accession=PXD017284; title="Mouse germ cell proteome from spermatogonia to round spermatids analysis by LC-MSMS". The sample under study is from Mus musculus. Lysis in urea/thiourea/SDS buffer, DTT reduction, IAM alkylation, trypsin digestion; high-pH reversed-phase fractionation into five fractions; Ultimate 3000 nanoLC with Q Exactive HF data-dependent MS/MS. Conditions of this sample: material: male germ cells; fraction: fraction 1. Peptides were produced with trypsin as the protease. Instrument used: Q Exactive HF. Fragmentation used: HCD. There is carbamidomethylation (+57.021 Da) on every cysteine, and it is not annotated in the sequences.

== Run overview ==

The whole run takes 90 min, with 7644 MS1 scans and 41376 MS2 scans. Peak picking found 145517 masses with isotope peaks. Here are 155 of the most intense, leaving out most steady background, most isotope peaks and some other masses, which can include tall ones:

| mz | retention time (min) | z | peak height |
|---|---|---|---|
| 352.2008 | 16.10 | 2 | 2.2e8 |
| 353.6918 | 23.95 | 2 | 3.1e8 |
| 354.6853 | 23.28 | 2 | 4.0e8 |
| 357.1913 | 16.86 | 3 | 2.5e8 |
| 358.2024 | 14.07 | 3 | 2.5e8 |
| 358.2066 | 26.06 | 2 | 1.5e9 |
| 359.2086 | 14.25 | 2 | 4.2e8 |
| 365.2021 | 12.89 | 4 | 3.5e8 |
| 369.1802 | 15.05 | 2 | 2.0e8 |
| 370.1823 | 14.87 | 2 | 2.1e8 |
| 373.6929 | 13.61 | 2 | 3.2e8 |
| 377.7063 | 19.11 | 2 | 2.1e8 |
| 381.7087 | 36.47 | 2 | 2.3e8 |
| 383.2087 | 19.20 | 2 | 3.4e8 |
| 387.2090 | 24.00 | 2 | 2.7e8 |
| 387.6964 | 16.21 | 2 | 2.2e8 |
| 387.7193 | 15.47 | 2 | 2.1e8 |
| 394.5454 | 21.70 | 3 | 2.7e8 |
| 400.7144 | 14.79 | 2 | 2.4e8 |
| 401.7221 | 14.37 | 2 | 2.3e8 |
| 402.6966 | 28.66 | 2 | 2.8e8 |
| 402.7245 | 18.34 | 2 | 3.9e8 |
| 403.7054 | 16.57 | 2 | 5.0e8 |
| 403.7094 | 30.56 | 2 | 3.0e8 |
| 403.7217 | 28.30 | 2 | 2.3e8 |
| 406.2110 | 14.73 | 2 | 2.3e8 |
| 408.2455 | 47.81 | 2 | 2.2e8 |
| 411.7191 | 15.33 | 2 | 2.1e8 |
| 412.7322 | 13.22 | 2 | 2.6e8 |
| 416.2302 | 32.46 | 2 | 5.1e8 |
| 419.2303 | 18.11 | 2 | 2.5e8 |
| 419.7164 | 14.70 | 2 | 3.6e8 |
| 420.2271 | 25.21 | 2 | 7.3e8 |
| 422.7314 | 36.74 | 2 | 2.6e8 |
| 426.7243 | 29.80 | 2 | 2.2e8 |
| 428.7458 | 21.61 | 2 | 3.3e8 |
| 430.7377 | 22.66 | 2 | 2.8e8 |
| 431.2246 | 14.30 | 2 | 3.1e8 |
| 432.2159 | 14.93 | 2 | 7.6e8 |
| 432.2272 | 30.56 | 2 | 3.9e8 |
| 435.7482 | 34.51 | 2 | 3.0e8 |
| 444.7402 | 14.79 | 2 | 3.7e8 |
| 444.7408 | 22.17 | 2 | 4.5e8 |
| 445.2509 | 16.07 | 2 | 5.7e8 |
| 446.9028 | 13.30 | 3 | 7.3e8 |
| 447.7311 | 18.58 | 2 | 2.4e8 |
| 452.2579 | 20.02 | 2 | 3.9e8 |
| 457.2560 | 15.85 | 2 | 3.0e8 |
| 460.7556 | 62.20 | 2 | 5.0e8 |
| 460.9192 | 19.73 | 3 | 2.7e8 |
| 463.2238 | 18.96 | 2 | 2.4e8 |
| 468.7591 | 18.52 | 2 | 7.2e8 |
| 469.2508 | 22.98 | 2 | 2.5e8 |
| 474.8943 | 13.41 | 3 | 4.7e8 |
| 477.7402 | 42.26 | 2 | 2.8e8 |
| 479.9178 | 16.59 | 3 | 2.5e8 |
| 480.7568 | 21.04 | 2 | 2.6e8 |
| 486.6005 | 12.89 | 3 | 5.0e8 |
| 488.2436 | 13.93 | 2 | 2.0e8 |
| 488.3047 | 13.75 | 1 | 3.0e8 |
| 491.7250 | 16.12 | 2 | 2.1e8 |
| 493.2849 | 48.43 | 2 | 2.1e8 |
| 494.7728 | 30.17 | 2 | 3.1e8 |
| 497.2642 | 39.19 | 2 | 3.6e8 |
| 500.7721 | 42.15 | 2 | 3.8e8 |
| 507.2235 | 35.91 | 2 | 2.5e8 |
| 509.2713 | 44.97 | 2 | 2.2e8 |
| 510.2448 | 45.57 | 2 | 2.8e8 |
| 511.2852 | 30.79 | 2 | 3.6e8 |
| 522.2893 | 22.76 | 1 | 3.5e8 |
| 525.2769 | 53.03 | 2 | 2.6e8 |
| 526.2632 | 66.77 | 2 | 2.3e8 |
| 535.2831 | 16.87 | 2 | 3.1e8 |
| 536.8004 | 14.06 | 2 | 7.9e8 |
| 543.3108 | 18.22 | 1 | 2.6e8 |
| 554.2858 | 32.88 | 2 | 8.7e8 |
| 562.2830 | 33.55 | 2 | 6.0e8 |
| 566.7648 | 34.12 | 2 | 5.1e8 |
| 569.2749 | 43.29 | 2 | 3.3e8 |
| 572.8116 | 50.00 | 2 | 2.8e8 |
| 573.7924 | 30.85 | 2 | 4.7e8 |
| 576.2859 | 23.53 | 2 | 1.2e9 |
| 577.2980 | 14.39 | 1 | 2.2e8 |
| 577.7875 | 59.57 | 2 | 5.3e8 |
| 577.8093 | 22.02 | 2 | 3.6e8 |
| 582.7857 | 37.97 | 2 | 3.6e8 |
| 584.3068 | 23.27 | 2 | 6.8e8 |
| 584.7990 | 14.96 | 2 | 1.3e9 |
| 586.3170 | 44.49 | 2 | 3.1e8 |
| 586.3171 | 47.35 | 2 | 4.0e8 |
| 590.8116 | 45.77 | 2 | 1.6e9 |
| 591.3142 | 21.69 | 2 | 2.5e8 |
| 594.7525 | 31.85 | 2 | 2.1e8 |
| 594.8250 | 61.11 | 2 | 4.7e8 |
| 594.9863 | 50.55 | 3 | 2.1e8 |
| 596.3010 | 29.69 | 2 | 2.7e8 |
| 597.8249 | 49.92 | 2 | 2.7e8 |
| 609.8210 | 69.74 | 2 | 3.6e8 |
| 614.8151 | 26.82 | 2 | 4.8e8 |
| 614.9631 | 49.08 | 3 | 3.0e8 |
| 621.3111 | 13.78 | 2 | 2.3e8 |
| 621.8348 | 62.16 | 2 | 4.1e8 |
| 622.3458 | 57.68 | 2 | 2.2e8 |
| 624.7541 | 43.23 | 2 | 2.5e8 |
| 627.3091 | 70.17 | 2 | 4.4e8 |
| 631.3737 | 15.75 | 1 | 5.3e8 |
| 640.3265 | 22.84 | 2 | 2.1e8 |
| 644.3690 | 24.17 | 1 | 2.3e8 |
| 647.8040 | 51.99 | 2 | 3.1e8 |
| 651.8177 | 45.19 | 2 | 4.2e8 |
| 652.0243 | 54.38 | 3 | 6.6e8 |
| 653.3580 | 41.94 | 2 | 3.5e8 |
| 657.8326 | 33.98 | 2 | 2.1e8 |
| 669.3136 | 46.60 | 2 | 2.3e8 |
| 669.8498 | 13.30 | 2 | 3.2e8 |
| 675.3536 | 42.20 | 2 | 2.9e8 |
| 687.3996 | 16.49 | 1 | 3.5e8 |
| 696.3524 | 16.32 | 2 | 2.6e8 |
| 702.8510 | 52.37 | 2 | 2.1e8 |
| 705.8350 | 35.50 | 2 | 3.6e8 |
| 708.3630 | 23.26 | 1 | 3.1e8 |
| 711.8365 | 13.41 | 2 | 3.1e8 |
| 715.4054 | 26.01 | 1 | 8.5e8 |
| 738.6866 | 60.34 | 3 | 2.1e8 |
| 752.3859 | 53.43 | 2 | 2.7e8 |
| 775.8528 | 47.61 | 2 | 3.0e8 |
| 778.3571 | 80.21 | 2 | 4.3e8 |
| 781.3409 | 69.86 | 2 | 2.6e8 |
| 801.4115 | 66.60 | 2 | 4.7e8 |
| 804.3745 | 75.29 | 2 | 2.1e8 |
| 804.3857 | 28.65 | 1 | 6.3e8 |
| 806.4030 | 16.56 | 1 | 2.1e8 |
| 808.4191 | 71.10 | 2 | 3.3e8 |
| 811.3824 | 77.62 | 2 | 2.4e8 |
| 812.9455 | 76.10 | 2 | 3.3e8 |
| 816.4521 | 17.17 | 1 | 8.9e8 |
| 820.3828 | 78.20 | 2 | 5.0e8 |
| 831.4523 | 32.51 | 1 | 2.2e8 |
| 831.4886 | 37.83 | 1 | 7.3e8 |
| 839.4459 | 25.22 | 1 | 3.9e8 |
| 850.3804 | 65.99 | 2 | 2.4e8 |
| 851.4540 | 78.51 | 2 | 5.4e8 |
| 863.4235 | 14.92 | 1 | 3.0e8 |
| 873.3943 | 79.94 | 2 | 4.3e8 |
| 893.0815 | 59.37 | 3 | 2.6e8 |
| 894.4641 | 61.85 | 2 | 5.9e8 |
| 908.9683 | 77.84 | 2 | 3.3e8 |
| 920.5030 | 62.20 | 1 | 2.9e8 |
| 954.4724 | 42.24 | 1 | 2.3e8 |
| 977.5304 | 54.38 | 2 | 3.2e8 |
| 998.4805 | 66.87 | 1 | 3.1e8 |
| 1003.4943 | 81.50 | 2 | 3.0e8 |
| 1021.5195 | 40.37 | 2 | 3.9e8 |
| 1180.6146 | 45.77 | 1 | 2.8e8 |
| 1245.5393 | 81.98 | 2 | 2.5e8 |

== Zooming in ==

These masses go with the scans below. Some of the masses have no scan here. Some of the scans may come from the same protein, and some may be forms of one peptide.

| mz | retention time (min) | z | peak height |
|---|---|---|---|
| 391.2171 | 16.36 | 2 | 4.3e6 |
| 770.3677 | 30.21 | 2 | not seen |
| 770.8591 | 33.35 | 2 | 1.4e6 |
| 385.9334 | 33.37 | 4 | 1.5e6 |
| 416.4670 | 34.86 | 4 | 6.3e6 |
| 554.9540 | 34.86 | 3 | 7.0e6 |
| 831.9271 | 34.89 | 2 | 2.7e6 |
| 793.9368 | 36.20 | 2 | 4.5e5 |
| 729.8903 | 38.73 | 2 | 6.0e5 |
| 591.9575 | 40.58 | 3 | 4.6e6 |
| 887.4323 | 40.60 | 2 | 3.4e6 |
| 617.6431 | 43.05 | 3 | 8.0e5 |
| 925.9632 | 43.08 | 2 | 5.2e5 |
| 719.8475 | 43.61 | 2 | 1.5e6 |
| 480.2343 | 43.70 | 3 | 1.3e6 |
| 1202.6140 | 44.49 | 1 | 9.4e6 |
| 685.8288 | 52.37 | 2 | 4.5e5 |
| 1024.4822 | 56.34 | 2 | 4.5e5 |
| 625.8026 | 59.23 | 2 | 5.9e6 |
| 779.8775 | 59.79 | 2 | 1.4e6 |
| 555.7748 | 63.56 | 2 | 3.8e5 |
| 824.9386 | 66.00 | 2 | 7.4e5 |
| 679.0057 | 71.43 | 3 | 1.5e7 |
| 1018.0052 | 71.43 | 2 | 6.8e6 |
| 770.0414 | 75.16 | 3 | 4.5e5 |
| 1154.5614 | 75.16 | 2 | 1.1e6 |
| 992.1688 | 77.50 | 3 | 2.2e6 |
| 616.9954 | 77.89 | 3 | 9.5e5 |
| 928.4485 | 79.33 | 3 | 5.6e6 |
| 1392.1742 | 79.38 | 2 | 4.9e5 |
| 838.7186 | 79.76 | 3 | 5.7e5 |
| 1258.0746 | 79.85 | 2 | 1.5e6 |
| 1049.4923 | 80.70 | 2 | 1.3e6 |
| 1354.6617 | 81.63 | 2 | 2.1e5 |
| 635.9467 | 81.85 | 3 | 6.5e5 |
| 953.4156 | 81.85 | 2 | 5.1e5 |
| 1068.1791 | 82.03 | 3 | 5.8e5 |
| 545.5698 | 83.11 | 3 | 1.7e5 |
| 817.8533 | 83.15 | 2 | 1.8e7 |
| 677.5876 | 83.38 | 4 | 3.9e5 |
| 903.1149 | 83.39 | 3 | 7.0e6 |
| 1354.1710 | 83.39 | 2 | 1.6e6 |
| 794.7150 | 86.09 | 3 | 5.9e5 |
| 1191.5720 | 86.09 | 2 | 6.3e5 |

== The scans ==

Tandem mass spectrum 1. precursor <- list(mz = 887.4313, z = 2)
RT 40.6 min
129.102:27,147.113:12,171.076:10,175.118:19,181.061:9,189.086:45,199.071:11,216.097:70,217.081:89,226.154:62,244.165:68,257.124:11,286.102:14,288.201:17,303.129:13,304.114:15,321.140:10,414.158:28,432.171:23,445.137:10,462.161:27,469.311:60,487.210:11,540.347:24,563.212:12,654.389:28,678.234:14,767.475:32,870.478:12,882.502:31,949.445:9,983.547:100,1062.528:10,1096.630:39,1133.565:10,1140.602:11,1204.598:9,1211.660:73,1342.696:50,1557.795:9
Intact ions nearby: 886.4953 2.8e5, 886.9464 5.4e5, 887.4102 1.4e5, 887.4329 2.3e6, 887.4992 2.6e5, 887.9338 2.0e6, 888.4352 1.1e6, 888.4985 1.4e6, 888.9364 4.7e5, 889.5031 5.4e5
Marked peaks:
147.113: y1+
244.165: y2+
469.311: y4+
540.347: y5+
654.389: y6+
767.475: y7+
882.502: y8+
983.547: y9+
1096.630: y10+
1211.660: y11+
1342.696: y12+
1557.795: y14+
217.081: b2+
304.114: b3+
432.171: b4+
563.212: b5+
678.234: b6+
129.102: y1-H2O+
226.154: y2-H2O+
199.071: b2-H2O+
286.102: b3-H2O+
414.158: b4-H2O+
189.086: a2+
216.097: int SQ
462.161: int SQMD
Peptide: SESQMDITDINAPKPK
Conf.: 99%

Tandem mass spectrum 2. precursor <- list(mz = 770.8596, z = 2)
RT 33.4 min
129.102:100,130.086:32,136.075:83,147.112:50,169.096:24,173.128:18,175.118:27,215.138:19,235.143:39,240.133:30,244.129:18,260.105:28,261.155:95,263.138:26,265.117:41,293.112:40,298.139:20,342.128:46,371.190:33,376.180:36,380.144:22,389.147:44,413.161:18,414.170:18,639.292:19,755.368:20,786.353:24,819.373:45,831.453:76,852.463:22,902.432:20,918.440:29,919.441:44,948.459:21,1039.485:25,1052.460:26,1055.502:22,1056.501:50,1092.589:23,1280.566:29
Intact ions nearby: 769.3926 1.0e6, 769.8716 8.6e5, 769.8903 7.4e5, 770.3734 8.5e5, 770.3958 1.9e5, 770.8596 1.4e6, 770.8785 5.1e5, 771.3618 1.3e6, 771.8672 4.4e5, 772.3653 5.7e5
Marked peaks:
147.112: y1+
261.155: y2+
376.180: y3+
755.368: y6+
902.432: y7+
1039.485: y8+
260.105: b2+
389.147: b3+
639.292: b5+
786.353: b6+
1052.460: b8+
1280.566: b10+
129.102: y1-H2O+
130.086: y1-NH3+
244.129: y2-NH3+
Peptide: VCEIHFHEIN(deam)NK
Conf.: 99%

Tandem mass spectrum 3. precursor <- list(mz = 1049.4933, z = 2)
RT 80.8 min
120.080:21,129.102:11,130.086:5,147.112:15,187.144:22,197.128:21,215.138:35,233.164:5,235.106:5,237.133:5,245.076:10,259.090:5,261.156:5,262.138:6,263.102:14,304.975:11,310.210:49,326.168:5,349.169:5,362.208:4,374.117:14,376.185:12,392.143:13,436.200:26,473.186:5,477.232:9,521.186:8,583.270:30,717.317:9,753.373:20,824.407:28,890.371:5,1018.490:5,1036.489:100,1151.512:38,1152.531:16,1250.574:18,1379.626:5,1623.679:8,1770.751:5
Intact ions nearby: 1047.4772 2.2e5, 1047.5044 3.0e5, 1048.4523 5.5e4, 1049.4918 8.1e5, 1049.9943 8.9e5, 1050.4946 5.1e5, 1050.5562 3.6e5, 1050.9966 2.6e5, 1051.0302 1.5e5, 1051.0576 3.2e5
Marked peaks:
147.112: y1+
262.138: y2+
349.169: y3+
436.200: y4+
583.270: y5+
753.373: y7+
824.407: y8+
1036.489: y10+
1151.512: y11+
1250.574: y12+
1379.626: y13+
1623.679: y15+
1770.751: y16+
215.138: b2+
129.102: y1-H2O+
130.086: y1-NH3+
1018.490: y10-H2O+
197.128: b2-H2O+
310.210: b3-H2O+
187.144: a2+
233.164: int IF-CO
235.106: int FS
245.076: int DE
259.090: int EE
261.156: int IF
263.102: int FD
362.208: int TIF
374.117: int DEE
376.185: int IFD
392.143: int FDE
473.186: int DEEV
477.232: int TIFD
521.186: int FDEE
120.080: imm(F)
Peptide: LTIFDEEVDPDAGLFSSDK
Conf.: 99%

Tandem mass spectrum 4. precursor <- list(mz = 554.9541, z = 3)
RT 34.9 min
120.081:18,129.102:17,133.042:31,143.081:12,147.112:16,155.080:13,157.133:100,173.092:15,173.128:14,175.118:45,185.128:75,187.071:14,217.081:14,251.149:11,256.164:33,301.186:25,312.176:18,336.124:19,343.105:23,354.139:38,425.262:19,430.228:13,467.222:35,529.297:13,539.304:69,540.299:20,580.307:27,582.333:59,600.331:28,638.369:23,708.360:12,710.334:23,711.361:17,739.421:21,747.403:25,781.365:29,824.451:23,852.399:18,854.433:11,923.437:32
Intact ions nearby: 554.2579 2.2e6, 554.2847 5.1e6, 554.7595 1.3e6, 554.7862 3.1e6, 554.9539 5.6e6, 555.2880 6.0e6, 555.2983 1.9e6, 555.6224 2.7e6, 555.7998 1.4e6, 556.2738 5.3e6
Marked peaks:
175.118: y1+
312.176: y2+
425.262: y3+
539.304: y4+
638.369: y5+
739.421: y6+
854.433: y7+
217.081: b2+
354.139: b3+
467.222: b4+
580.307: b5+
708.360: b6+
336.124: b3-H2O+
Peptide: SEHLIQTDTVNLHR
Conf.: 99%
Apparently also in the isolation window: ALAAAGYDVEK (2+), giving y1+ 147.112, b2+ 185.128, b3+ 256.164, y6+ 710.334, y7+ 781.365, y9+ 923.437

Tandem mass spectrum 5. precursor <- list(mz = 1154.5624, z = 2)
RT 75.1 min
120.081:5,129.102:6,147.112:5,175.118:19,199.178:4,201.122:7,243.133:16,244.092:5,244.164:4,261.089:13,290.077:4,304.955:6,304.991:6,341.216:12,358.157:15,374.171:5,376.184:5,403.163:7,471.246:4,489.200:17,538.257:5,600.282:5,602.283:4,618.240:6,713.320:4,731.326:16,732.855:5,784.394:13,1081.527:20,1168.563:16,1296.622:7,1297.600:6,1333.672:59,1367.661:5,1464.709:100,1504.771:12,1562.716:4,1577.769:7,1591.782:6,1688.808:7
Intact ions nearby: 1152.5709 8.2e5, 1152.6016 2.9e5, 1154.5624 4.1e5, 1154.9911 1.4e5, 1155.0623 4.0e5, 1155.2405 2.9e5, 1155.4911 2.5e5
Marked peaks:
175.118: y1+
784.394: y10+
1081.527: y13+
1168.563: y14+
1296.622: y16+
1367.661: y17+
1464.709: y18+
732.855: y18++
1577.769: y19+
261.089: b2+
374.171: b3+
489.200: b4+
602.283: b5+
731.326: b6+
1688.808: y20-H2O+
713.320: b6-H2O+
243.133: int EL
244.092: int EGG
358.157: int ELD
Peptide: MELDLELPAGASPAEGGGPGGGGLR
Conf.: 99%

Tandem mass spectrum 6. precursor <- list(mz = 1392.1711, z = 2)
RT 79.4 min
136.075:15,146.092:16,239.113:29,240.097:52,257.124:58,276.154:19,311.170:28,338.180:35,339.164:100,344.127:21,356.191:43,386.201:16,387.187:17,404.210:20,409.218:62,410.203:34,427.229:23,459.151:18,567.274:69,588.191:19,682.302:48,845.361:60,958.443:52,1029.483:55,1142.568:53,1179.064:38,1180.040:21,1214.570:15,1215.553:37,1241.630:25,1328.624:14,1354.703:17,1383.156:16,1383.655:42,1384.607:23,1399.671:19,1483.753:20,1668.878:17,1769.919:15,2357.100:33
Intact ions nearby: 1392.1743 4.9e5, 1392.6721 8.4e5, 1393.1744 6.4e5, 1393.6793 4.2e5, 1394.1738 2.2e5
Marked peaks:
276.154: y2+
404.210: y3+
567.274: y4+
682.302: y5+
845.361: y6+
958.443: y7+
1029.483: y8+
1142.568: y9+
1241.630: y10+
1354.703: y11+
1483.753: y12+
1668.878: y14+
1769.919: y15+
2357.100: y20+
1179.064: y20++
1214.570: y21++
257.124: b2+
356.191: b3+
427.229: b4+
386.201: y3-H2O+
387.187: y3-NH3+
239.113: b2-H2O+
240.097: b2-NH3+
338.180: b3-H2O+
339.164: b3-NH3+
409.218: b4-H2O+
410.203: b4-NH3+
1383.156: parent-H2O++
1383.655: parent-NH3++
344.127: int PMD
459.151: int PMDD
588.191: int PMDDE
136.075: imm(Y)
Peptide: QQVAPMDDETGKELVLALYDYQEK
Conf.: 99%

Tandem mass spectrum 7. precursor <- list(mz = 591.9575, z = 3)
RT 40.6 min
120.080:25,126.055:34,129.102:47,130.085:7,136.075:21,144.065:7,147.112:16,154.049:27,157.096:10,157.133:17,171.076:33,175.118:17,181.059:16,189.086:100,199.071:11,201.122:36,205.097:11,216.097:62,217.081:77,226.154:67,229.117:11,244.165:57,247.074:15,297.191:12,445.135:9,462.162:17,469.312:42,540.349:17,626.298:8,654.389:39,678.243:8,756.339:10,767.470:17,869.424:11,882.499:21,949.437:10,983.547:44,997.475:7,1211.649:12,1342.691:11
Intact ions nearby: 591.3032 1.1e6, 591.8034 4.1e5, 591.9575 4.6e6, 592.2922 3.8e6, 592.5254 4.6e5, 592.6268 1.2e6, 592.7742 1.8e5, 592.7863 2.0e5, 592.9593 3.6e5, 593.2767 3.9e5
Same neutral mass as scan 1, in a different charge state and at about the same time. Shared peaks include that scan's y4+, y5+, y6+, y7+, y8+, y9+, y11+ and y12+.
Marked peaks:
147.112: y1+
244.165: y2+
469.312: y4+
540.349: y5+
654.389: y6+
767.470: y7+
882.499: y8+
983.547: y9+
1211.649: y11+
1342.691: y12+
217.081: b2+
678.243: b6+
129.102: y1-H2O+
130.085: y1-NH3+
226.154: y2-H2O+
199.071: b2-H2O+
189.086: a2+
201.122: int DI-CO
216.097: int SQ
229.117: int DI
247.074: int MD
297.191: int APK
462.162: int SQMD
Peptide: SESQMDITDINAPKPK
Conf.: 99%

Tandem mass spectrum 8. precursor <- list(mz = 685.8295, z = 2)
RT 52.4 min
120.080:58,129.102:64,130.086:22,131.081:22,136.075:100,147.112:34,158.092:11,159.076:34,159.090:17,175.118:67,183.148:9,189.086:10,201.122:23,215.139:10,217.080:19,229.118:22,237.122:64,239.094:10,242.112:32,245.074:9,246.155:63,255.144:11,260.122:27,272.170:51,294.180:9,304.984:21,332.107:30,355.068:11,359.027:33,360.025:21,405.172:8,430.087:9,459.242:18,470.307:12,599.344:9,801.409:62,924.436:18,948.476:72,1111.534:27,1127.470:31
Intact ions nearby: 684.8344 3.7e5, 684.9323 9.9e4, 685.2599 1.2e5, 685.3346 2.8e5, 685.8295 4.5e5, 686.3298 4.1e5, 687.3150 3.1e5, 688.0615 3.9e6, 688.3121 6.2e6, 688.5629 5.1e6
Marked peaks:
175.118: y1+
272.170: y2+
470.307: y4+
599.344: y5+
801.409: y7+
948.476: y8+
1111.534: y9+
159.076: b2+
260.122: b3+
158.092: y1-NH3+
255.144: y2-NH3+
242.112: b3-H2O+
405.172: b4-H2O+
131.081: a2+
189.086: int SE-CO
201.122: int EV-CO
217.080: int SE
229.118: int EV
332.107: int DSE
120.080: imm(F)
136.075: imm(Y)
Peptide: SATYFDSEVVPR
Conf.: 99%

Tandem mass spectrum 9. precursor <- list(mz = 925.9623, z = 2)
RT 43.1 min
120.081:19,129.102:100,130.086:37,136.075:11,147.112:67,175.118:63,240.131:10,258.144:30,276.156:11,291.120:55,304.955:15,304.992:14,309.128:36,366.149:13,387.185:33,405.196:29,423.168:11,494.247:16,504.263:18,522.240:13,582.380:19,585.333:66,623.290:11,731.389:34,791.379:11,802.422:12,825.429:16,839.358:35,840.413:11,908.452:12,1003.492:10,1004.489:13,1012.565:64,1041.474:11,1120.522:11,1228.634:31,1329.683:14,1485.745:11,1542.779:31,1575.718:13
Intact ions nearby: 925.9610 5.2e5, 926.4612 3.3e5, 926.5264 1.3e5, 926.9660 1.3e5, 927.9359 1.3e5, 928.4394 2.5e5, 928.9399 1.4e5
Marked peaks:
147.112: y1+
276.156: y2+
405.196: y3+
504.263: y4+
731.389: y7+
802.422: y8+
1012.565: y10+
1228.634: y12+
1329.683: y13+
1485.745: y15+
1542.779: y16+
840.413: y17++
309.128: b3+
366.149: b4+
423.168: b5+
522.240: b6+
623.290: b7+
839.358: b9+
1120.522: b12+
129.102: y1-H2O+
130.086: y1-NH3+
258.144: y2-H2O+
387.185: y3-H2O+
291.120: b3-H2O+
494.247: a6+
Peptide: GNHGGVTSEPLAGGLVEEK
Conf.: 99%

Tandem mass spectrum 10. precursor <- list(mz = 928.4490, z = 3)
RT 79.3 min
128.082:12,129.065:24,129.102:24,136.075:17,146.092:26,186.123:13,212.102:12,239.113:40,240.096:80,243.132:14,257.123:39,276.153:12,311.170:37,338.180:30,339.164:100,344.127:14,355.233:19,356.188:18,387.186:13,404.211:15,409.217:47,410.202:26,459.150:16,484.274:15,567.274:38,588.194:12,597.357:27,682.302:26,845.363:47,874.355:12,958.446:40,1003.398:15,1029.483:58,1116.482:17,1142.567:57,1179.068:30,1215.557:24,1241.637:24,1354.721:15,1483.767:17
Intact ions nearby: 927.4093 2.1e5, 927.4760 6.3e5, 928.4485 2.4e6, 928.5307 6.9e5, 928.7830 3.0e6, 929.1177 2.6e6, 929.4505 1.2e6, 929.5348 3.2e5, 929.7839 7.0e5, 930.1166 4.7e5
The same neutral mass as scan 6, in a different charge state and at about the same time. The peaks in common include that scan's y6+, y7+, y8+, y9+, y10+, y11+, y12+ and y20++.
Marked peaks:
276.153: y2+
404.211: y3+
567.274: y4+
682.302: y5+
845.363: y6+
958.446: y7+
1029.483: y8+
1142.567: y9+
1241.637: y10+
1354.721: y11+
1483.767: y12+
1179.068: y20++
257.123: b2+
356.188: b3+
129.102: y1-H2O+
387.186: y3-NH3+
239.113: b2-H2O+
240.096: b2-NH3+
338.180: b3-H2O+
339.164: b3-NH3+
409.217: b4-H2O+
410.202: b4-NH3+
186.123: int GK
243.132: int EL
344.127: int PMD
459.150: int PMDD
588.194: int PMDDE
136.075: imm(Y)
Peptide: QQVAPMDDETGKELVLALYDYQEK
Conf.: 99%

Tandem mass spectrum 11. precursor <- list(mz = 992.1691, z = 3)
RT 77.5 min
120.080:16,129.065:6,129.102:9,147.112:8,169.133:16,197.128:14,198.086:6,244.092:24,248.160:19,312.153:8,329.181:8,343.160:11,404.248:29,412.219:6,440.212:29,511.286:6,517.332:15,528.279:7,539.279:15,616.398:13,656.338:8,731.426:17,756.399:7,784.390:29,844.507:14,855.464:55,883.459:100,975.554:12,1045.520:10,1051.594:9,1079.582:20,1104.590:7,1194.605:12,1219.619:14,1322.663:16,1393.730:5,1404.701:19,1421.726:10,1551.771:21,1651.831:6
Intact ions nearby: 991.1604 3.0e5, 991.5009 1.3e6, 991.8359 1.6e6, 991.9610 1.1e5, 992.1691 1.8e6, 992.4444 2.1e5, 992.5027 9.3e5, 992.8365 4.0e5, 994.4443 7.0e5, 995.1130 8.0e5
Marked peaks: nothing assigned
Peptide: unassigned

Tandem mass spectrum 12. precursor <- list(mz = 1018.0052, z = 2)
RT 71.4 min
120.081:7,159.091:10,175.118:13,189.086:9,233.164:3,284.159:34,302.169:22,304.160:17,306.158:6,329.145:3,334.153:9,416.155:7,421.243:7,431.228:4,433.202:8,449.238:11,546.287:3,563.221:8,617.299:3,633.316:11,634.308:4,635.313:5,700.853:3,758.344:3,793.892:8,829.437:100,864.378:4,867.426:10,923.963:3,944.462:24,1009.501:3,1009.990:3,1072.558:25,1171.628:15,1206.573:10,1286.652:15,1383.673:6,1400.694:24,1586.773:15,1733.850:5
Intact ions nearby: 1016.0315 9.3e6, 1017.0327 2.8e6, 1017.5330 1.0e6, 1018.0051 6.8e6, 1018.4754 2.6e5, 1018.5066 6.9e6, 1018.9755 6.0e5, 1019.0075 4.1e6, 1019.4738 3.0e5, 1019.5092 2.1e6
Marked peaks:
175.118: y1+
304.160: y2+
433.202: y3+
546.287: y4+
633.316: y5+
829.437: y7+
944.462: y8+
1072.558: y9+
1171.628: y10+
1286.652: y11+
1400.694: y12+
700.853: y12++
1586.773: y13+
793.892: y13++
1733.850: y14+
867.426: y14++
923.963: y15++
189.086: b2+
302.169: b3+
449.238: b4+
635.313: b5+
864.378: b7+
1206.573: b10+
1383.673: y12-NH3+
284.159: b3-H2O+
431.228: b4-H2O+
617.299: b5-H2O+
421.243: a4+
1009.501: parent-NH3++
306.158: int FW-CO
329.145: int NDV
334.153: int FW
416.155: int WND
563.221: int FWND
120.081: imm(F)
159.091: imm(W)
Peptide: TSIFWNDVKDPVSIEER
Conf.: 99%

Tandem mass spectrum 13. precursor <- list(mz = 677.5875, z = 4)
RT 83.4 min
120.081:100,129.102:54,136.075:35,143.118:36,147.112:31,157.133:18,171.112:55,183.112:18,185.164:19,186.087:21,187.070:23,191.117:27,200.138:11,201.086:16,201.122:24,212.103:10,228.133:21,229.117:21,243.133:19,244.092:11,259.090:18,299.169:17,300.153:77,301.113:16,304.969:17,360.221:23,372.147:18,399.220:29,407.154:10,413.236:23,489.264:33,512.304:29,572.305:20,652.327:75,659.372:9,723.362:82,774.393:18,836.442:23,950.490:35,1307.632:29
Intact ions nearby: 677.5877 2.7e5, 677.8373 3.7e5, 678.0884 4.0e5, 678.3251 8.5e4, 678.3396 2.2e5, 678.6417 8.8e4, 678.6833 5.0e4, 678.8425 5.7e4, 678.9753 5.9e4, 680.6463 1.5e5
Marked peaks:
147.112: y1+
360.221: y3+
489.264: y4+
652.327: y5+
723.362: y6+
836.442: y7+
950.490: y8+
1307.632: y11+
171.112: b2+
300.153: b3+
399.220: b4+
512.304: b5+
659.372: b6+
774.393: b7+
129.102: y1-H2O+
143.118: a2+
186.087: int AN
187.070: int DA
200.138: int NL-CO
201.086: int AE
201.122: int EV-CO
228.133: int NL
229.117: int EV
243.133: int IE
244.092: int EN
259.090: int EE
299.169: int NAI
301.113: int DAN
372.147: int ADAN
407.154: int YEN
413.236: int AEVL
120.081: imm(F)
136.075: imm(Y)
Peptide: VAEVLFDAADANAIEEVNLAYENVK
Conf.: 99%

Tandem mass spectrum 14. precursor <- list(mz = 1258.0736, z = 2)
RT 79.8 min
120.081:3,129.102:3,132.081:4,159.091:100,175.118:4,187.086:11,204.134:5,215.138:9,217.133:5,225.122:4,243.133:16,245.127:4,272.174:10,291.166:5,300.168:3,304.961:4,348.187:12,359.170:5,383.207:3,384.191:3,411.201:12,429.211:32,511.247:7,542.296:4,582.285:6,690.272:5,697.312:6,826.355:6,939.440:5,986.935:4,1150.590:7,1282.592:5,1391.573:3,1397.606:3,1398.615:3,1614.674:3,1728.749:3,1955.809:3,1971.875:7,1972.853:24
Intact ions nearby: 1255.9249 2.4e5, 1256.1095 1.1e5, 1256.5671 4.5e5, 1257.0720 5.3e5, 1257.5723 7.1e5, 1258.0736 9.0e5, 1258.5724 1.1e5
Marked peaks:
204.134: y2+
291.166: y3+
348.187: y4+
511.247: y5+
582.285: y6+
697.312: y7+
826.355: y8+
939.440: y9+
1282.592: y12+
1397.606: y13+
243.133: b2+
429.211: b3+
542.296: b4+
129.102: y1-H2O+
225.122: b2-H2O+
411.201: b3-H2O+
215.138: a2+
217.133: int PF-CO
245.127: int PF
272.174: int LW-CO
300.168: int LW
359.170: int PFN
690.272: int PFNSED
120.081: imm(F)
159.091: imm(W)
1398.615: y13+ 13C
Peptide: ELWIPFNSEDSQQLEDAYGSGK isolated at M+2
Conf.: 75%
Not ruled out: ELWIPFN(deam)SEDSQQLEDAYGSGK isolated at M+1 (confidence 20%)

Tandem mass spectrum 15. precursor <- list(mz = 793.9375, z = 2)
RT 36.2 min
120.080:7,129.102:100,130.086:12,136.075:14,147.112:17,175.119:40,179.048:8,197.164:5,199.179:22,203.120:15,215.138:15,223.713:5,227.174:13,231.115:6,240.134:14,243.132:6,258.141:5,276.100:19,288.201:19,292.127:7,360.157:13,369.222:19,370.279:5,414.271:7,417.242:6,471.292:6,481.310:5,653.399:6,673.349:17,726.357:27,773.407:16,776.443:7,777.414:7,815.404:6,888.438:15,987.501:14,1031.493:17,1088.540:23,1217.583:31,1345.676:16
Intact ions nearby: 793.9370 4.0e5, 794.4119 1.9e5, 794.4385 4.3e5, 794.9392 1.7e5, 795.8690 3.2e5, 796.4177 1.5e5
Marked peaks:
175.119: y1+
288.201: y2+
417.242: y3+
773.407: y6+
888.438: y7+
987.501: y8+
1088.540: y9+
1217.583: y10+
1345.676: y11+
673.349: y11++
370.279: b3+
481.310: b4-H2O+
Peptide: KIKETVDQVEELR
Conf.: 99%

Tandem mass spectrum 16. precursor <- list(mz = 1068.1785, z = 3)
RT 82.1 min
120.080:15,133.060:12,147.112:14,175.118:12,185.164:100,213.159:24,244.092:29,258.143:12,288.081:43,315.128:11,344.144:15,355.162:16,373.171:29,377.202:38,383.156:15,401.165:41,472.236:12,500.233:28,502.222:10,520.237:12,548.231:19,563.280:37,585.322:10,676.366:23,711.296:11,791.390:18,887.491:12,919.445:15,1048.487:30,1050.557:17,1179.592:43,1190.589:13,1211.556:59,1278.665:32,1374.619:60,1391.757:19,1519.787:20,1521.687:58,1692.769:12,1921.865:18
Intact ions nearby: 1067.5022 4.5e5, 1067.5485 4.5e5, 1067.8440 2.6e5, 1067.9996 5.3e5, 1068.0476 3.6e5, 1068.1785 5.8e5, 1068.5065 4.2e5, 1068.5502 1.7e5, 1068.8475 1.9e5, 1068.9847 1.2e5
Marked peaks: nothing assigned
Peptide: no peptide assigned

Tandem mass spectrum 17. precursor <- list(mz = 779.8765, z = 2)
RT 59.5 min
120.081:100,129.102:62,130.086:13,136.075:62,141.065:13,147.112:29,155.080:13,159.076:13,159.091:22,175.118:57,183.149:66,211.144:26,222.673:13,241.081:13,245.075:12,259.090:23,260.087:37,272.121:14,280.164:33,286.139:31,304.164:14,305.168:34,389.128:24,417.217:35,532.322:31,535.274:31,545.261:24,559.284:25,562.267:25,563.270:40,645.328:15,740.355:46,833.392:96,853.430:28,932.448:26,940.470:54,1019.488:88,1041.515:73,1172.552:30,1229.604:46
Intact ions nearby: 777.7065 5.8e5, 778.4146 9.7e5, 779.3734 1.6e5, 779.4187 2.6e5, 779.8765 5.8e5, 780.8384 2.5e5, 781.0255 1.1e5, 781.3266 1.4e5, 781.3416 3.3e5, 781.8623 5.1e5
Marked peaks:
175.118: y1+
417.217: y4+
645.328: y6+
833.392: y8+
932.448: y9+
1019.488: y10+
1229.604: y12+
259.090: b2+
241.081: b2-H2O+
286.139: int LN(deam)G
Peptide: EEAPISVGMLN(deam)GGQR
Conf.: 95%

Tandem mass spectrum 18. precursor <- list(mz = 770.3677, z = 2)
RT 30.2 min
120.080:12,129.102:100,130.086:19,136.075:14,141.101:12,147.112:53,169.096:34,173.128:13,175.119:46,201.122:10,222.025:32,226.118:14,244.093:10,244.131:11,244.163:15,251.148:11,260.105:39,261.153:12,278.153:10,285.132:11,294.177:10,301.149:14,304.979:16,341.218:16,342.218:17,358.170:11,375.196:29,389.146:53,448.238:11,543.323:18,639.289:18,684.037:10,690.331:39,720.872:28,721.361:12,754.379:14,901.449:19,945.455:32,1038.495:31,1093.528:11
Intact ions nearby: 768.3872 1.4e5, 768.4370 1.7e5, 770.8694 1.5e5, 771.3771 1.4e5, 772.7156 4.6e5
Compared with scan 2, this peptide measures about 0.98 Da lighter. Shared peaks include scan 2's b2+, b3+, b5+, y1+ and y2+. Moved by the same mass: that scan's y3+ to 375.196, y6+ to 754.379, y7+ to 901.449, y8+ to 1038.495.
Marked peaks:
147.112: y1+
261.153: y2+
375.196: y3+
754.379: y6+
901.449: y7+
1038.495: y8+
260.105: b2+
389.146: b3+
639.289: b5+
129.102: y1-H2O+
130.086: y1-NH3+
244.131: y2-NH3+
358.170: y3-NH3+
120.080: imm(F)
Peptide: VCEIHFHEINNK
Conf.: 99%

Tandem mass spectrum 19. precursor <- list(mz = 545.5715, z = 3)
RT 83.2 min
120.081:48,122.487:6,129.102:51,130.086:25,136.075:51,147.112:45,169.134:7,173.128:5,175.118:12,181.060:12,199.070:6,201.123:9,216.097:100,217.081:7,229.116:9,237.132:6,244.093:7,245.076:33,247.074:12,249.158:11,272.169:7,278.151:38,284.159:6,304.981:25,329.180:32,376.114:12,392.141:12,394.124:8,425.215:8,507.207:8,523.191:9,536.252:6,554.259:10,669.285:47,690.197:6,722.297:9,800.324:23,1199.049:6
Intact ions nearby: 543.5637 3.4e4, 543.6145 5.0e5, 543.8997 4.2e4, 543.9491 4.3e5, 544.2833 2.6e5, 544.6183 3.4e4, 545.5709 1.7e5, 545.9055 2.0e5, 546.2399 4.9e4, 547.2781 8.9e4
Marked peaks:
147.112: y1+
278.151: y2+
425.215: y3+
554.259: y4+
669.285: y5+
800.324: y6+
216.097: b2+
329.180: b3+
722.297: b6+
129.102: y1-H2O+
130.086: y1-NH3+
536.252: y4-H2O+
199.070: b2-NH3+
201.123: int DL-CO
217.081: int DE-CO
229.116: int DL
245.076: int DE
247.074: int MD
376.114: int MDE
392.141: int DEF
394.124: int YDD
507.207: int LYDD
120.081: imm(F)
136.075: imm(Y)
Peptide: SQLYDDLMDEFMK
Conf.: 99%

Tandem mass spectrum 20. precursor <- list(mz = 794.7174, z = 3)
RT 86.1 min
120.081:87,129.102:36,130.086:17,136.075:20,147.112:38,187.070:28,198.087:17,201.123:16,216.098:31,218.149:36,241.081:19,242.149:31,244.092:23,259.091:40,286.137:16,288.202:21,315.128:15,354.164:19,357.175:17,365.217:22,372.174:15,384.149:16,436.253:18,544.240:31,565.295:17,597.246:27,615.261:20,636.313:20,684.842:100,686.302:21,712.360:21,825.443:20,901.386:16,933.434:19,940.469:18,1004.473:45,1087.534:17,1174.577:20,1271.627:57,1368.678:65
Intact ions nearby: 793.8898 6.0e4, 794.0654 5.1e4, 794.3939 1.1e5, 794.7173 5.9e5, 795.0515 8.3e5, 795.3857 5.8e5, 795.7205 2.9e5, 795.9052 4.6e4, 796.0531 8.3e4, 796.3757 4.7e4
Marked peaks:
147.112: y1+
218.149: y2+
365.217: y3+
436.253: y4+
565.295: y5+
712.360: y6+
825.443: y7+
940.469: y8+
1087.534: y9+
1174.577: y10+
1271.627: y11+
636.313: y11++
1368.678: y12+
684.842: y12++
259.091: b2+
372.174: b3+
615.261: b5+
686.302: b6+
901.386: b8+
129.102: y1-H2O+
130.086: y1-NH3+
201.123: y2-NH3+
241.081: b2-H2O+
354.164: b3-H2O+
597.246: b5-H2O+
187.070: int DA
198.087: int SQ-H2O
216.098: int SQ
242.149: int IQ
244.092: int QD
315.128: int QDA
357.175: int IQD
544.240: int PPSFD
120.081: imm(F)
Peptide: EEIQDASQLPPSFDLFEAFAK
Conf.: 99%

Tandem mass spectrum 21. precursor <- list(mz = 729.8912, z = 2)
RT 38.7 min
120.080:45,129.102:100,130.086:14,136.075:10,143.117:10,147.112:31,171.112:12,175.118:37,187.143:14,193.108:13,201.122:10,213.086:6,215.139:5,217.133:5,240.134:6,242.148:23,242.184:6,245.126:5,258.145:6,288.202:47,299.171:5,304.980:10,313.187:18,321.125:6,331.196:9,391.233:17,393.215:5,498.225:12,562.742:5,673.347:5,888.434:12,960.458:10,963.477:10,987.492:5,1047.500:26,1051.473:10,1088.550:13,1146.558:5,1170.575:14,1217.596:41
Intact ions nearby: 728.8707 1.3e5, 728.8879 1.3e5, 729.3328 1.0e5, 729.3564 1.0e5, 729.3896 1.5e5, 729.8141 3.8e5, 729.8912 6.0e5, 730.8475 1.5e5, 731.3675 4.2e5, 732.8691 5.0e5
Against scan 15, the neutral mass is about 128.09 Da lighter. The peaks in common include that scan's y1+, y2+, y7+, y8+, y9+, y10+ and y11++. Shifted by that mass: scan 15's b3+ to 242.184 (b2+ here).
Marked peaks:
175.118: y1+
288.202: y2+
888.434: y7+
987.492: y8+
1088.550: y9+
1217.596: y10+
673.347: y11++
242.184: b2+
Peptide: IKETVDQVEELR
Conf.: 99%

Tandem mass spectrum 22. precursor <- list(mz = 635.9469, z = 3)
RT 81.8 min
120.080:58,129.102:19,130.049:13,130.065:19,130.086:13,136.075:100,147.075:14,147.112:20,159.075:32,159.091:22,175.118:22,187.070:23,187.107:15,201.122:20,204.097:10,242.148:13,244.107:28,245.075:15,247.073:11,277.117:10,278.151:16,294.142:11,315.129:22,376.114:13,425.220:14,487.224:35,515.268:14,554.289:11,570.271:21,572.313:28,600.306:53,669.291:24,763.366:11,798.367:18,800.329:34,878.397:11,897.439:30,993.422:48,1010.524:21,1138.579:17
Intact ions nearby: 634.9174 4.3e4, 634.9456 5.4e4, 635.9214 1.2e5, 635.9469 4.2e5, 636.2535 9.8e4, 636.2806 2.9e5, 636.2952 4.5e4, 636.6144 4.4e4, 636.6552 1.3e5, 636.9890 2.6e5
Relative to scan 19, the neutral mass is about 271.13 Da heavier. Shared peaks include scan 19's y1+, y2+, y3+, y5+ and y6+. Moved by the same mass: that scan's b2+ to 487.224 (b4+ here), b3+ to 600.306 (b5+ here), b6+ to 993.422 (b8+ here).
Marked peaks:
147.112: y1+
278.151: y2+
425.220: y3+
669.291: y5+
800.329: y6+
487.224: b4+
600.306: b5+
763.366: b6+
878.397: b7+
993.422: b8+
129.102: y1-H2O+
130.086: y1-NH3+
572.313: a5+
242.148: int QL
245.075: int DE
247.073: int MD
277.117: int EF
376.114: int MDE
120.080: imm(F)
136.075: imm(Y)
Peptide: DRSQLYDDLMDEFMK
Conf.: 99%
Apparently also in the isolation window: DAQVGWIQIVEDLHER (3+), giving y1+ 175.118, b2+ 187.070, b3+ 315.129, y6+ 798.367, y7+ 897.439, y8+ 1010.524, y9+ 1138.579

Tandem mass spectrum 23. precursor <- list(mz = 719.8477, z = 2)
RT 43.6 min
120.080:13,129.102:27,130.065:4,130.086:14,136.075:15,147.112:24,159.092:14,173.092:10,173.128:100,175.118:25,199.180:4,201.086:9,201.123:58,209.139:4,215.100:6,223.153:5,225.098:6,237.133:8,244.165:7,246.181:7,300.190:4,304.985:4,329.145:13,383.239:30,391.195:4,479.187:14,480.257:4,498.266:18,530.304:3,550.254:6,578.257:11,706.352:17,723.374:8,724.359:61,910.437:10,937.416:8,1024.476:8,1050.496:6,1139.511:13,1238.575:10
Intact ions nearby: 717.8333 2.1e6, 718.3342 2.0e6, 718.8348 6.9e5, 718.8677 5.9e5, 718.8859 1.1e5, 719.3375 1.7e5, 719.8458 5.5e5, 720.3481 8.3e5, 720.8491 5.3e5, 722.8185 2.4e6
Marked peaks:
147.112: y1+
246.181: y2+
383.239: y3+
498.266: y4+
724.359: y6+
910.437: y7+
1024.476: y8+
1139.511: y9+
1238.575: y10+
201.123: b2+
300.190: b3+
129.102: y1-H2O+
130.086: y1-NH3+
480.257: y4-H2O+
706.352: y6-H2O+
173.128: a2+
209.139: int HV-CO
215.100: int VD
237.133: int HV
329.145: int VDN
479.187: int PEN(deam)H
578.257: int PEN(deam)HV
159.092: imm(W)
Peptide: SIVDNWPEN(deam)HVK
Conf.: 99%

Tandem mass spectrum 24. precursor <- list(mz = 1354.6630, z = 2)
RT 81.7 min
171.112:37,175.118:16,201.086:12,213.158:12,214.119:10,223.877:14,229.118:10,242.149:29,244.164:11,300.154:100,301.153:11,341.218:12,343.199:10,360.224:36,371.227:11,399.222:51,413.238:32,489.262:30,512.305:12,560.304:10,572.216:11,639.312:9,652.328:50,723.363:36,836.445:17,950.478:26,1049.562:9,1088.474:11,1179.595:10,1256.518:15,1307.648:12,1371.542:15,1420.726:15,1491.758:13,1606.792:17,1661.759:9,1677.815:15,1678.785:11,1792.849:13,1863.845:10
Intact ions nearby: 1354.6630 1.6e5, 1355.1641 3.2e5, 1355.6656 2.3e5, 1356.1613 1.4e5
Compared with scan 13, this peptide measures about 0.99 Da heavier. Shared peaks include that scan's b5+, y3+, y4+, y5+, y6+, y7+, y8+ and y11+.
Marked peaks:
360.224: y3+
489.262: y4+
652.328: y5+
723.363: y6+
836.445: y7+
950.478: y8+
1049.562: y9+
1307.648: y11+
1420.726: y12+
1491.758: y13+
1606.792: y14+
1677.815: y15+
1792.849: y16+
171.112: b2+
300.154: b3+
399.222: b4+
512.305: b5+
343.199: y3-NH3+
371.227: a4+
201.086: int AE
213.158: int VL
214.119: int VN
229.118: int EV
413.238: int AEVL
Peptide: VAEVLFDAADAN(deam)AIEEVNLAYENVK
Conf.: 99%

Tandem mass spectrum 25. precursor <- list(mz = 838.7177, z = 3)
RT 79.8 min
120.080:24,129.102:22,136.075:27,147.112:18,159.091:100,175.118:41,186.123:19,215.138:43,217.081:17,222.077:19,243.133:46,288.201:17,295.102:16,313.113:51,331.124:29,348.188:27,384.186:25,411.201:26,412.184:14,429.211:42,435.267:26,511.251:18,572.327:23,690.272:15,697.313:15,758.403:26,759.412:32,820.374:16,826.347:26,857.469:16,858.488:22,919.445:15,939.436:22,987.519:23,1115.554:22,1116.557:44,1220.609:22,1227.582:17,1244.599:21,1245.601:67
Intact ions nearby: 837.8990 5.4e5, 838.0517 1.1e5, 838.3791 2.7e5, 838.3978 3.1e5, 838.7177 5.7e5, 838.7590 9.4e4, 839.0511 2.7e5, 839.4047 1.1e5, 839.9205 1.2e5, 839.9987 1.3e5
Marked peaks:
147.112: y1+
348.188: y4+
511.251: y5+
697.313: y7+
826.347: y8+
939.436: y9+
243.133: b2+
429.211: b3+
129.102: y1-H2O+
186.123: y2-H2O+
411.201: b3-H2O+
215.138: a2+
217.081: int SE
313.113: int NSE-H2O
331.124: int NSE
690.272: int PFNSED
120.080: imm(F)
136.075: imm(Y)
159.091: imm(W)
Peptide: ELWIPFNSEDSQQLEDAYGSGK isolated at M+1
Conf.: 90%

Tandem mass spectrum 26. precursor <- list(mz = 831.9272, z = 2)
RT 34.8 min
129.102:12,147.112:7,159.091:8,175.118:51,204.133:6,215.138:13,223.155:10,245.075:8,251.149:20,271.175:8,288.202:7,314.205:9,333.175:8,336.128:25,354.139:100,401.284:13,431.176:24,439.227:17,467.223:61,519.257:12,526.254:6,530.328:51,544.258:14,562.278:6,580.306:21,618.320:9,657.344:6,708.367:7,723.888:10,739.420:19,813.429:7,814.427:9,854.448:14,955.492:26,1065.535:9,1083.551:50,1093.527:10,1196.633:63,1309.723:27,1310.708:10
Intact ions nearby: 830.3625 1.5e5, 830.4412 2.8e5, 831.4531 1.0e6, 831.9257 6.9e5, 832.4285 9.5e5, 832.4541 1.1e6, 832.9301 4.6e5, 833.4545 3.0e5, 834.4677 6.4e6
Same neutral mass as scan 4, at another charge and at about the same time. Recurring here: that scan's b3+, b4+, b5+, b6+, y1+, y6+ and y7+.
Marked peaks:
175.118: y1+
739.420: y6+
854.448: y7+
955.492: y8+
1083.551: y9+
1196.633: y10+
1309.723: y11+
723.888: y12++
354.139: b3+
467.223: b4+
580.306: b5+
708.367: b6+
1065.535: y9-H2O+
336.128: b3-H2O+
439.227: a4+
223.155: int HL-CO
251.149: int HL
Peptide: SEHLIQTDTVNLHR
Conf.: 98%

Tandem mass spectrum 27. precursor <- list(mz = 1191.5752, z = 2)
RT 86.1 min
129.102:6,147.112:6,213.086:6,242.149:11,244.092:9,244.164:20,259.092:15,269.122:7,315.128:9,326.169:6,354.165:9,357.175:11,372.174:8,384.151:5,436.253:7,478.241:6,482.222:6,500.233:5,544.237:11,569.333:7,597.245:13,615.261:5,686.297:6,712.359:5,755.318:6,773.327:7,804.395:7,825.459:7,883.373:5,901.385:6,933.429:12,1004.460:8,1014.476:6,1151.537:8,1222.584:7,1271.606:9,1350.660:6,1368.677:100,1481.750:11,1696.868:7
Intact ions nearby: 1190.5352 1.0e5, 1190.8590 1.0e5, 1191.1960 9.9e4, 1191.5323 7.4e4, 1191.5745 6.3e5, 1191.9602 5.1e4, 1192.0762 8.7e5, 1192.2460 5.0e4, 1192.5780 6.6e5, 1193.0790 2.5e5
The same neutral mass as scan 20, in a different charge state and at about the same time. The peaks in common include scan 20's b6+, b8+, y1+, y4+, y6+, y7+, y11+ and y12+.
Marked peaks:
147.112: y1+
436.253: y4+
712.359: y6+
825.459: y7+
1271.606: y11+
1368.677: y12+
1481.750: y13+
1696.868: y15+
259.092: b2+
372.174: b3+
500.233: b4+
615.261: b5+
686.297: b6+
773.327: b7+
901.385: b8+
1014.476: b9+
129.102: y1-H2O+
1350.660: y12-H2O+
354.165: b3-H2O+
482.222: b4-H2O+
597.245: b5-H2O+
755.318: b7-H2O+
883.373: b8-H2O+
242.149: int IQ
244.092: int QD
315.128: int QDA
357.175: int IQD
544.237: int PPSFD
Peptide: EEIQDASQLPPSFDLFEAFAK
Conf.: 99%

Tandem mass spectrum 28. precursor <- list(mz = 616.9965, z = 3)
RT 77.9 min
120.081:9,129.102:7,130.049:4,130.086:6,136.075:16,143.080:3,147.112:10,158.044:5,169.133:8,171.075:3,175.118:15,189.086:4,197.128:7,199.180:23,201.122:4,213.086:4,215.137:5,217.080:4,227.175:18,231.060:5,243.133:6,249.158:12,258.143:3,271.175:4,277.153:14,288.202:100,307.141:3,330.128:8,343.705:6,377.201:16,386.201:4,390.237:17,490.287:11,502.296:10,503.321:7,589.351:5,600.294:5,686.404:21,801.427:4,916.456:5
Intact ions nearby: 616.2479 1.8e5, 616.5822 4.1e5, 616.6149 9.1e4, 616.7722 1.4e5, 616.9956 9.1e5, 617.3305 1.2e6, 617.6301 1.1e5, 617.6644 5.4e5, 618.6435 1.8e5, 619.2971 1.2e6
Marked peaks:
147.112: y1+
377.201: y3+
490.287: y4+
589.351: y5+
686.404: y6+
343.705: y6++
801.427: y7+
916.456: y8+
227.175: b2+
390.237: b3+
503.321: b4+
129.102: y1-H2O+
130.086: y1-NH3+
258.143: y2-H2O+
199.180: a2+
136.075: imm(Y)
Peptide: LLYLLESTDDPVITEK
Conf.: 99%

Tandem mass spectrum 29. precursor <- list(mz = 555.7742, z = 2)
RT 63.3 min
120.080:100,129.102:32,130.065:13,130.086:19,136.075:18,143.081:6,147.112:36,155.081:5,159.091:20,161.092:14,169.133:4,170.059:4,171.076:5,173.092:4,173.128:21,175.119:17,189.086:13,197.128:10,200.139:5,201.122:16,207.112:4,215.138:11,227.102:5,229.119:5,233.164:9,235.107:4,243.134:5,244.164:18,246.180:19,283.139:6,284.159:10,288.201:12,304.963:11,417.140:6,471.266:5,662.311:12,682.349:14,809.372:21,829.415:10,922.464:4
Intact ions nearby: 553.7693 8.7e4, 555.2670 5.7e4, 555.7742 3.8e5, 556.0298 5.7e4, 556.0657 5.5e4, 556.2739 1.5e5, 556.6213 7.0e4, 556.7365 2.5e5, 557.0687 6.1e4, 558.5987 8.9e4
Relative to scan 12, the neutral mass is about 924.46 Da lighter. The peaks in common include that scan's b2+. Moved by the same mass: scan 12's y13+ to 662.311 (y5+ here), y14+ to 809.372 (y6+ here).
Marked peaks:
147.112: y1+
246.180: y2+
662.311: y5+
809.372: y6+
922.464: y7+
189.086: b2+
129.102: y1-H2O+
130.086: y1-NH3+
171.076: b2-H2O+
284.159: b3-H2O+
161.092: a2+
173.128: int SI-CO
201.122: int SI
417.140: int WN(deam)D
120.080: imm(F)
159.091: imm(W)
Peptide: TSIFWN(deam)DVK
Conf.: 95%

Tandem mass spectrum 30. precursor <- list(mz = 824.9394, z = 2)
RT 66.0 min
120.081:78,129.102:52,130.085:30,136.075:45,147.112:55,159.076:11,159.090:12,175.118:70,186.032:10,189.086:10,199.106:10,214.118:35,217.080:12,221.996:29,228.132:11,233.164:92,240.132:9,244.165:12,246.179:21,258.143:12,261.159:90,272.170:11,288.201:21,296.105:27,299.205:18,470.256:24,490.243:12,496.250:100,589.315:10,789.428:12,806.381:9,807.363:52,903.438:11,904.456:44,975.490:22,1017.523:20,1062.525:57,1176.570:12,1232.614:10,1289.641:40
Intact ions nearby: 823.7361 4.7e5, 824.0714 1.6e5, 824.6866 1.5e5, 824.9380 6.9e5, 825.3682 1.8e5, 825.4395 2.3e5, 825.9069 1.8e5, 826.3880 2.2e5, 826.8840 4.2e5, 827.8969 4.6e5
Marked peaks:
147.112: y1+
246.179: y2+
490.243: y4+
589.315: y5+
789.428: y7+
904.456: y8+
975.490: y9+
1062.525: y10+
1232.614: y12+
1289.641: y13+
261.159: b2+
129.102: y1-H2O+
130.085: y1-NH3+
233.164: a2+
159.076: int SA
189.086: int N(deam)T-CO
214.118: int VGG
217.080: int N(deam)T
228.132: int GGL
240.132: int GLS-H2O
258.143: int GLS
120.081: imm(F)
Peptide: IFVGGLSAN(deam)TVVEDVK
Conf.: 99%

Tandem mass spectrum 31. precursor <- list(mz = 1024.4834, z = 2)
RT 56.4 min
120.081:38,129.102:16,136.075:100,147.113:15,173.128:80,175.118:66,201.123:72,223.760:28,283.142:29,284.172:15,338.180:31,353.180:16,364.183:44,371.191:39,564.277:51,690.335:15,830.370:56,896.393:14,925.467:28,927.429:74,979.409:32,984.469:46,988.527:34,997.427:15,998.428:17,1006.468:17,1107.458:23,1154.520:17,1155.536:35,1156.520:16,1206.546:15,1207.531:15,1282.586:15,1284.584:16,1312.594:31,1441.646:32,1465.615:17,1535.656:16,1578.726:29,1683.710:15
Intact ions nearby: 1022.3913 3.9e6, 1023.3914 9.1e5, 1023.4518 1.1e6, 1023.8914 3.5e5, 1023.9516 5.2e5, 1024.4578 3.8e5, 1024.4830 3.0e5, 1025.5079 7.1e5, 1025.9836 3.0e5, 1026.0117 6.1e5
Marked peaks:
175.118: y1+
338.180: y2+
564.277: y4+
925.467: y7+
1312.594: y11+
1441.646: y12+
1578.726: y13+
371.191: b3+
830.370: y14-H2O++
353.180: b3-H2O+
120.081: imm(F)
136.075: imm(Y)
Peptide: ELQVHEGNTDFLTPEYR
Conf.: 99%

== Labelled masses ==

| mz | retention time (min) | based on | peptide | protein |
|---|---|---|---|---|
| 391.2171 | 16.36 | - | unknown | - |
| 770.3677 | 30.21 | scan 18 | VCEIHFHEINNK | Msi2 (or a close relative) |
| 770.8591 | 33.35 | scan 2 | VCEIHFHEIN(deam)NK | Msi2 (or a close relative) |
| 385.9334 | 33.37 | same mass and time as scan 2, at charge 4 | VCEIHFHEIN(deam)NK | Msi2 (or a close relative) |
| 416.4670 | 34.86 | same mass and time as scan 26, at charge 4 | SEHLIQTDTVNLHR | Rab9a |
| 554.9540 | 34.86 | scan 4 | SEHLIQTDTVNLHR | Rab9a |
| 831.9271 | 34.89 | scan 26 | SEHLIQTDTVNLHR | Rab9a |
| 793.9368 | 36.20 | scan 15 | KIKETVDQVEELR | Dync1h1 |
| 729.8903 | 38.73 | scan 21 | IKETVDQVEELR | Dync1h1 |
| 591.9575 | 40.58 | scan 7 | SESQMDITDINAPKPK | Mme |
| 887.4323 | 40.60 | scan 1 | SESQMDITDINAPKPK | Mme |
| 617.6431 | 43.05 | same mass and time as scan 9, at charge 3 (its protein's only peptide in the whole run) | GNHGGVTSEPLAGGLVEEK | Ncoa6 (rests on one peptide) |
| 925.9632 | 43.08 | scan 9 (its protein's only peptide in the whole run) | GNHGGVTSEPLAGGLVEEK | Ncoa6 (rests on one peptide) |
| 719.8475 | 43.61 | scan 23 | SIVDNWPEN(deam)HVK | Me2 |
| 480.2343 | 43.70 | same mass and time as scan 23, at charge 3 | SIVDNWPEN(deam)HVK | Me2 |
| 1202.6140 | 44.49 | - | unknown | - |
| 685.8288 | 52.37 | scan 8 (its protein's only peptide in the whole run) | SATYFDSEVVPR | Ndst2 (rests on one peptide) |
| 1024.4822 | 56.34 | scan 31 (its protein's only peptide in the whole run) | ELQVHEGNTDFLTPEYR | Bbs7 (rests on one peptide) |
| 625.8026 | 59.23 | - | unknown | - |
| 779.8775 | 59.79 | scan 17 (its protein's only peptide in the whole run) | EEAPISVGMLN(deam)GGQR | Ddhd2 (rests on one peptide) |
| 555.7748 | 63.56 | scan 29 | TSIFWN(deam)DVK | Eif3b |
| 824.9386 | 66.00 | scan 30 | IFVGGLSAN(deam)TVVEDVK | Msi2 |
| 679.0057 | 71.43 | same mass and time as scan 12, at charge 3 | TSIFWNDVKDPVSIEER | Eif3b |
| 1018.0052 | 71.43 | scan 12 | TSIFWNDVKDPVSIEER | Eif3b |
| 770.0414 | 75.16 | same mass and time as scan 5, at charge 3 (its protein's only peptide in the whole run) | MELDLELPAGASPAEGGGPGGGGLR | Pabir1 (rests on one peptide) |
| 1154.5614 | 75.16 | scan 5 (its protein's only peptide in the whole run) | MELDLELPAGASPAEGGGPGGGGLR | Pabir1 (rests on one peptide) |
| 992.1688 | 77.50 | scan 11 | unknown | - |
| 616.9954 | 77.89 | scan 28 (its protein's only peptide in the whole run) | LLYLLESTDDPVITEK | Armc10 (rests on one peptide) |
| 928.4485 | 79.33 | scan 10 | QQVAPMDDETGKELVLALYDYQEK | Sptan1 |
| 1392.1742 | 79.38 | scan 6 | QQVAPMDDETGKELVLALYDYQEK | Sptan1 |
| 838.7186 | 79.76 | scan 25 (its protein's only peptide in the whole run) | ELWIPFNSEDSQQLEDAYGSGK isolated at M+1 | Ddhd2 (rests on one peptide) |
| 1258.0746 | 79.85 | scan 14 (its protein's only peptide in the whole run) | ELWIPFNSEDSQQLEDAYGSGK isolated at M+2 (uncertain) | Ddhd2 (rests on one peptide) |
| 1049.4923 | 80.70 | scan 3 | LTIFDEEVDPDAGLFSSDK | Hs1bp3 |
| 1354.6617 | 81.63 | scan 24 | VAEVLFDAADAN(deam)AIEEVNLAYENVK | Dync1h1 |
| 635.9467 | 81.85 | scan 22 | DRSQLYDDLMDEFMK | Me2 |
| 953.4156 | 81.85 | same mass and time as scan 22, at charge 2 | DRSQLYDDLMDEFMK | Me2 |
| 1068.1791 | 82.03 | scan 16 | unknown | - |
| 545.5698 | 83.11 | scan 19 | SQLYDDLMDEFMK | Me2 |
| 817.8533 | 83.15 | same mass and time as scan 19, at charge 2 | SQLYDDLMDEFMK | Me2 |
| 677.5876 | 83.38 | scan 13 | VAEVLFDAADANAIEEVNLAYENVK | Dync1h1 |
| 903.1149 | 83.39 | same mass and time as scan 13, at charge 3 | VAEVLFDAADANAIEEVNLAYENVK | Dync1h1 |
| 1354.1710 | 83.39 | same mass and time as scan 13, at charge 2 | VAEVLFDAADANAIEEVNLAYENVK | Dync1h1 |
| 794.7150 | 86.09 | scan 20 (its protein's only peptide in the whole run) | EEIQDASQLPPSFDLFEAFAK | Smyd3 (rests on one peptide) |
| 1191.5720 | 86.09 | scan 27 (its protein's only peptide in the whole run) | EEIQDASQLPPSFDLFEAFAK | Smyd3 (rests on one peptide) |

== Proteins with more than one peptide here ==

- Scans 2, 18 and 30: 2 peptides of RNA-binding protein Musashi homolog 2 (Msi2, Q920Q6). These scans cover residues 112-127 and 167-178 of its 346 residues. 1 of the peptides could also come from a close relative.
- Scans 12 and 29: 2 peptides of Eukaryotic translation initiation factor 3 subunit B (Eif3b, Q8JZQ9). These scans cover residues 305-321 of its 803 residues.
- Scans 13, 15, 21 and 24: 3 peptides of Cytoplasmic dynein 1 heavy chain 1 (Dync1h1, Q9JHU4). These scans cover residues 505-529 and 3205-3217 of its 4644 residues.
- Scans 14, 17 and 25: 2 peptides of Triacylglycerol hydrolase DDHD2 (Ddhd2, Q80Y98). These scans cover residues 54-75 and 632-646 of its 699 residues.
- Scans 19, 22 and 23: 3 peptides of NAD-dependent malic enzyme, mitochondrial (Me2, Q99KE1). These scans cover residues 145-156 and 226-240 of its 589 residues.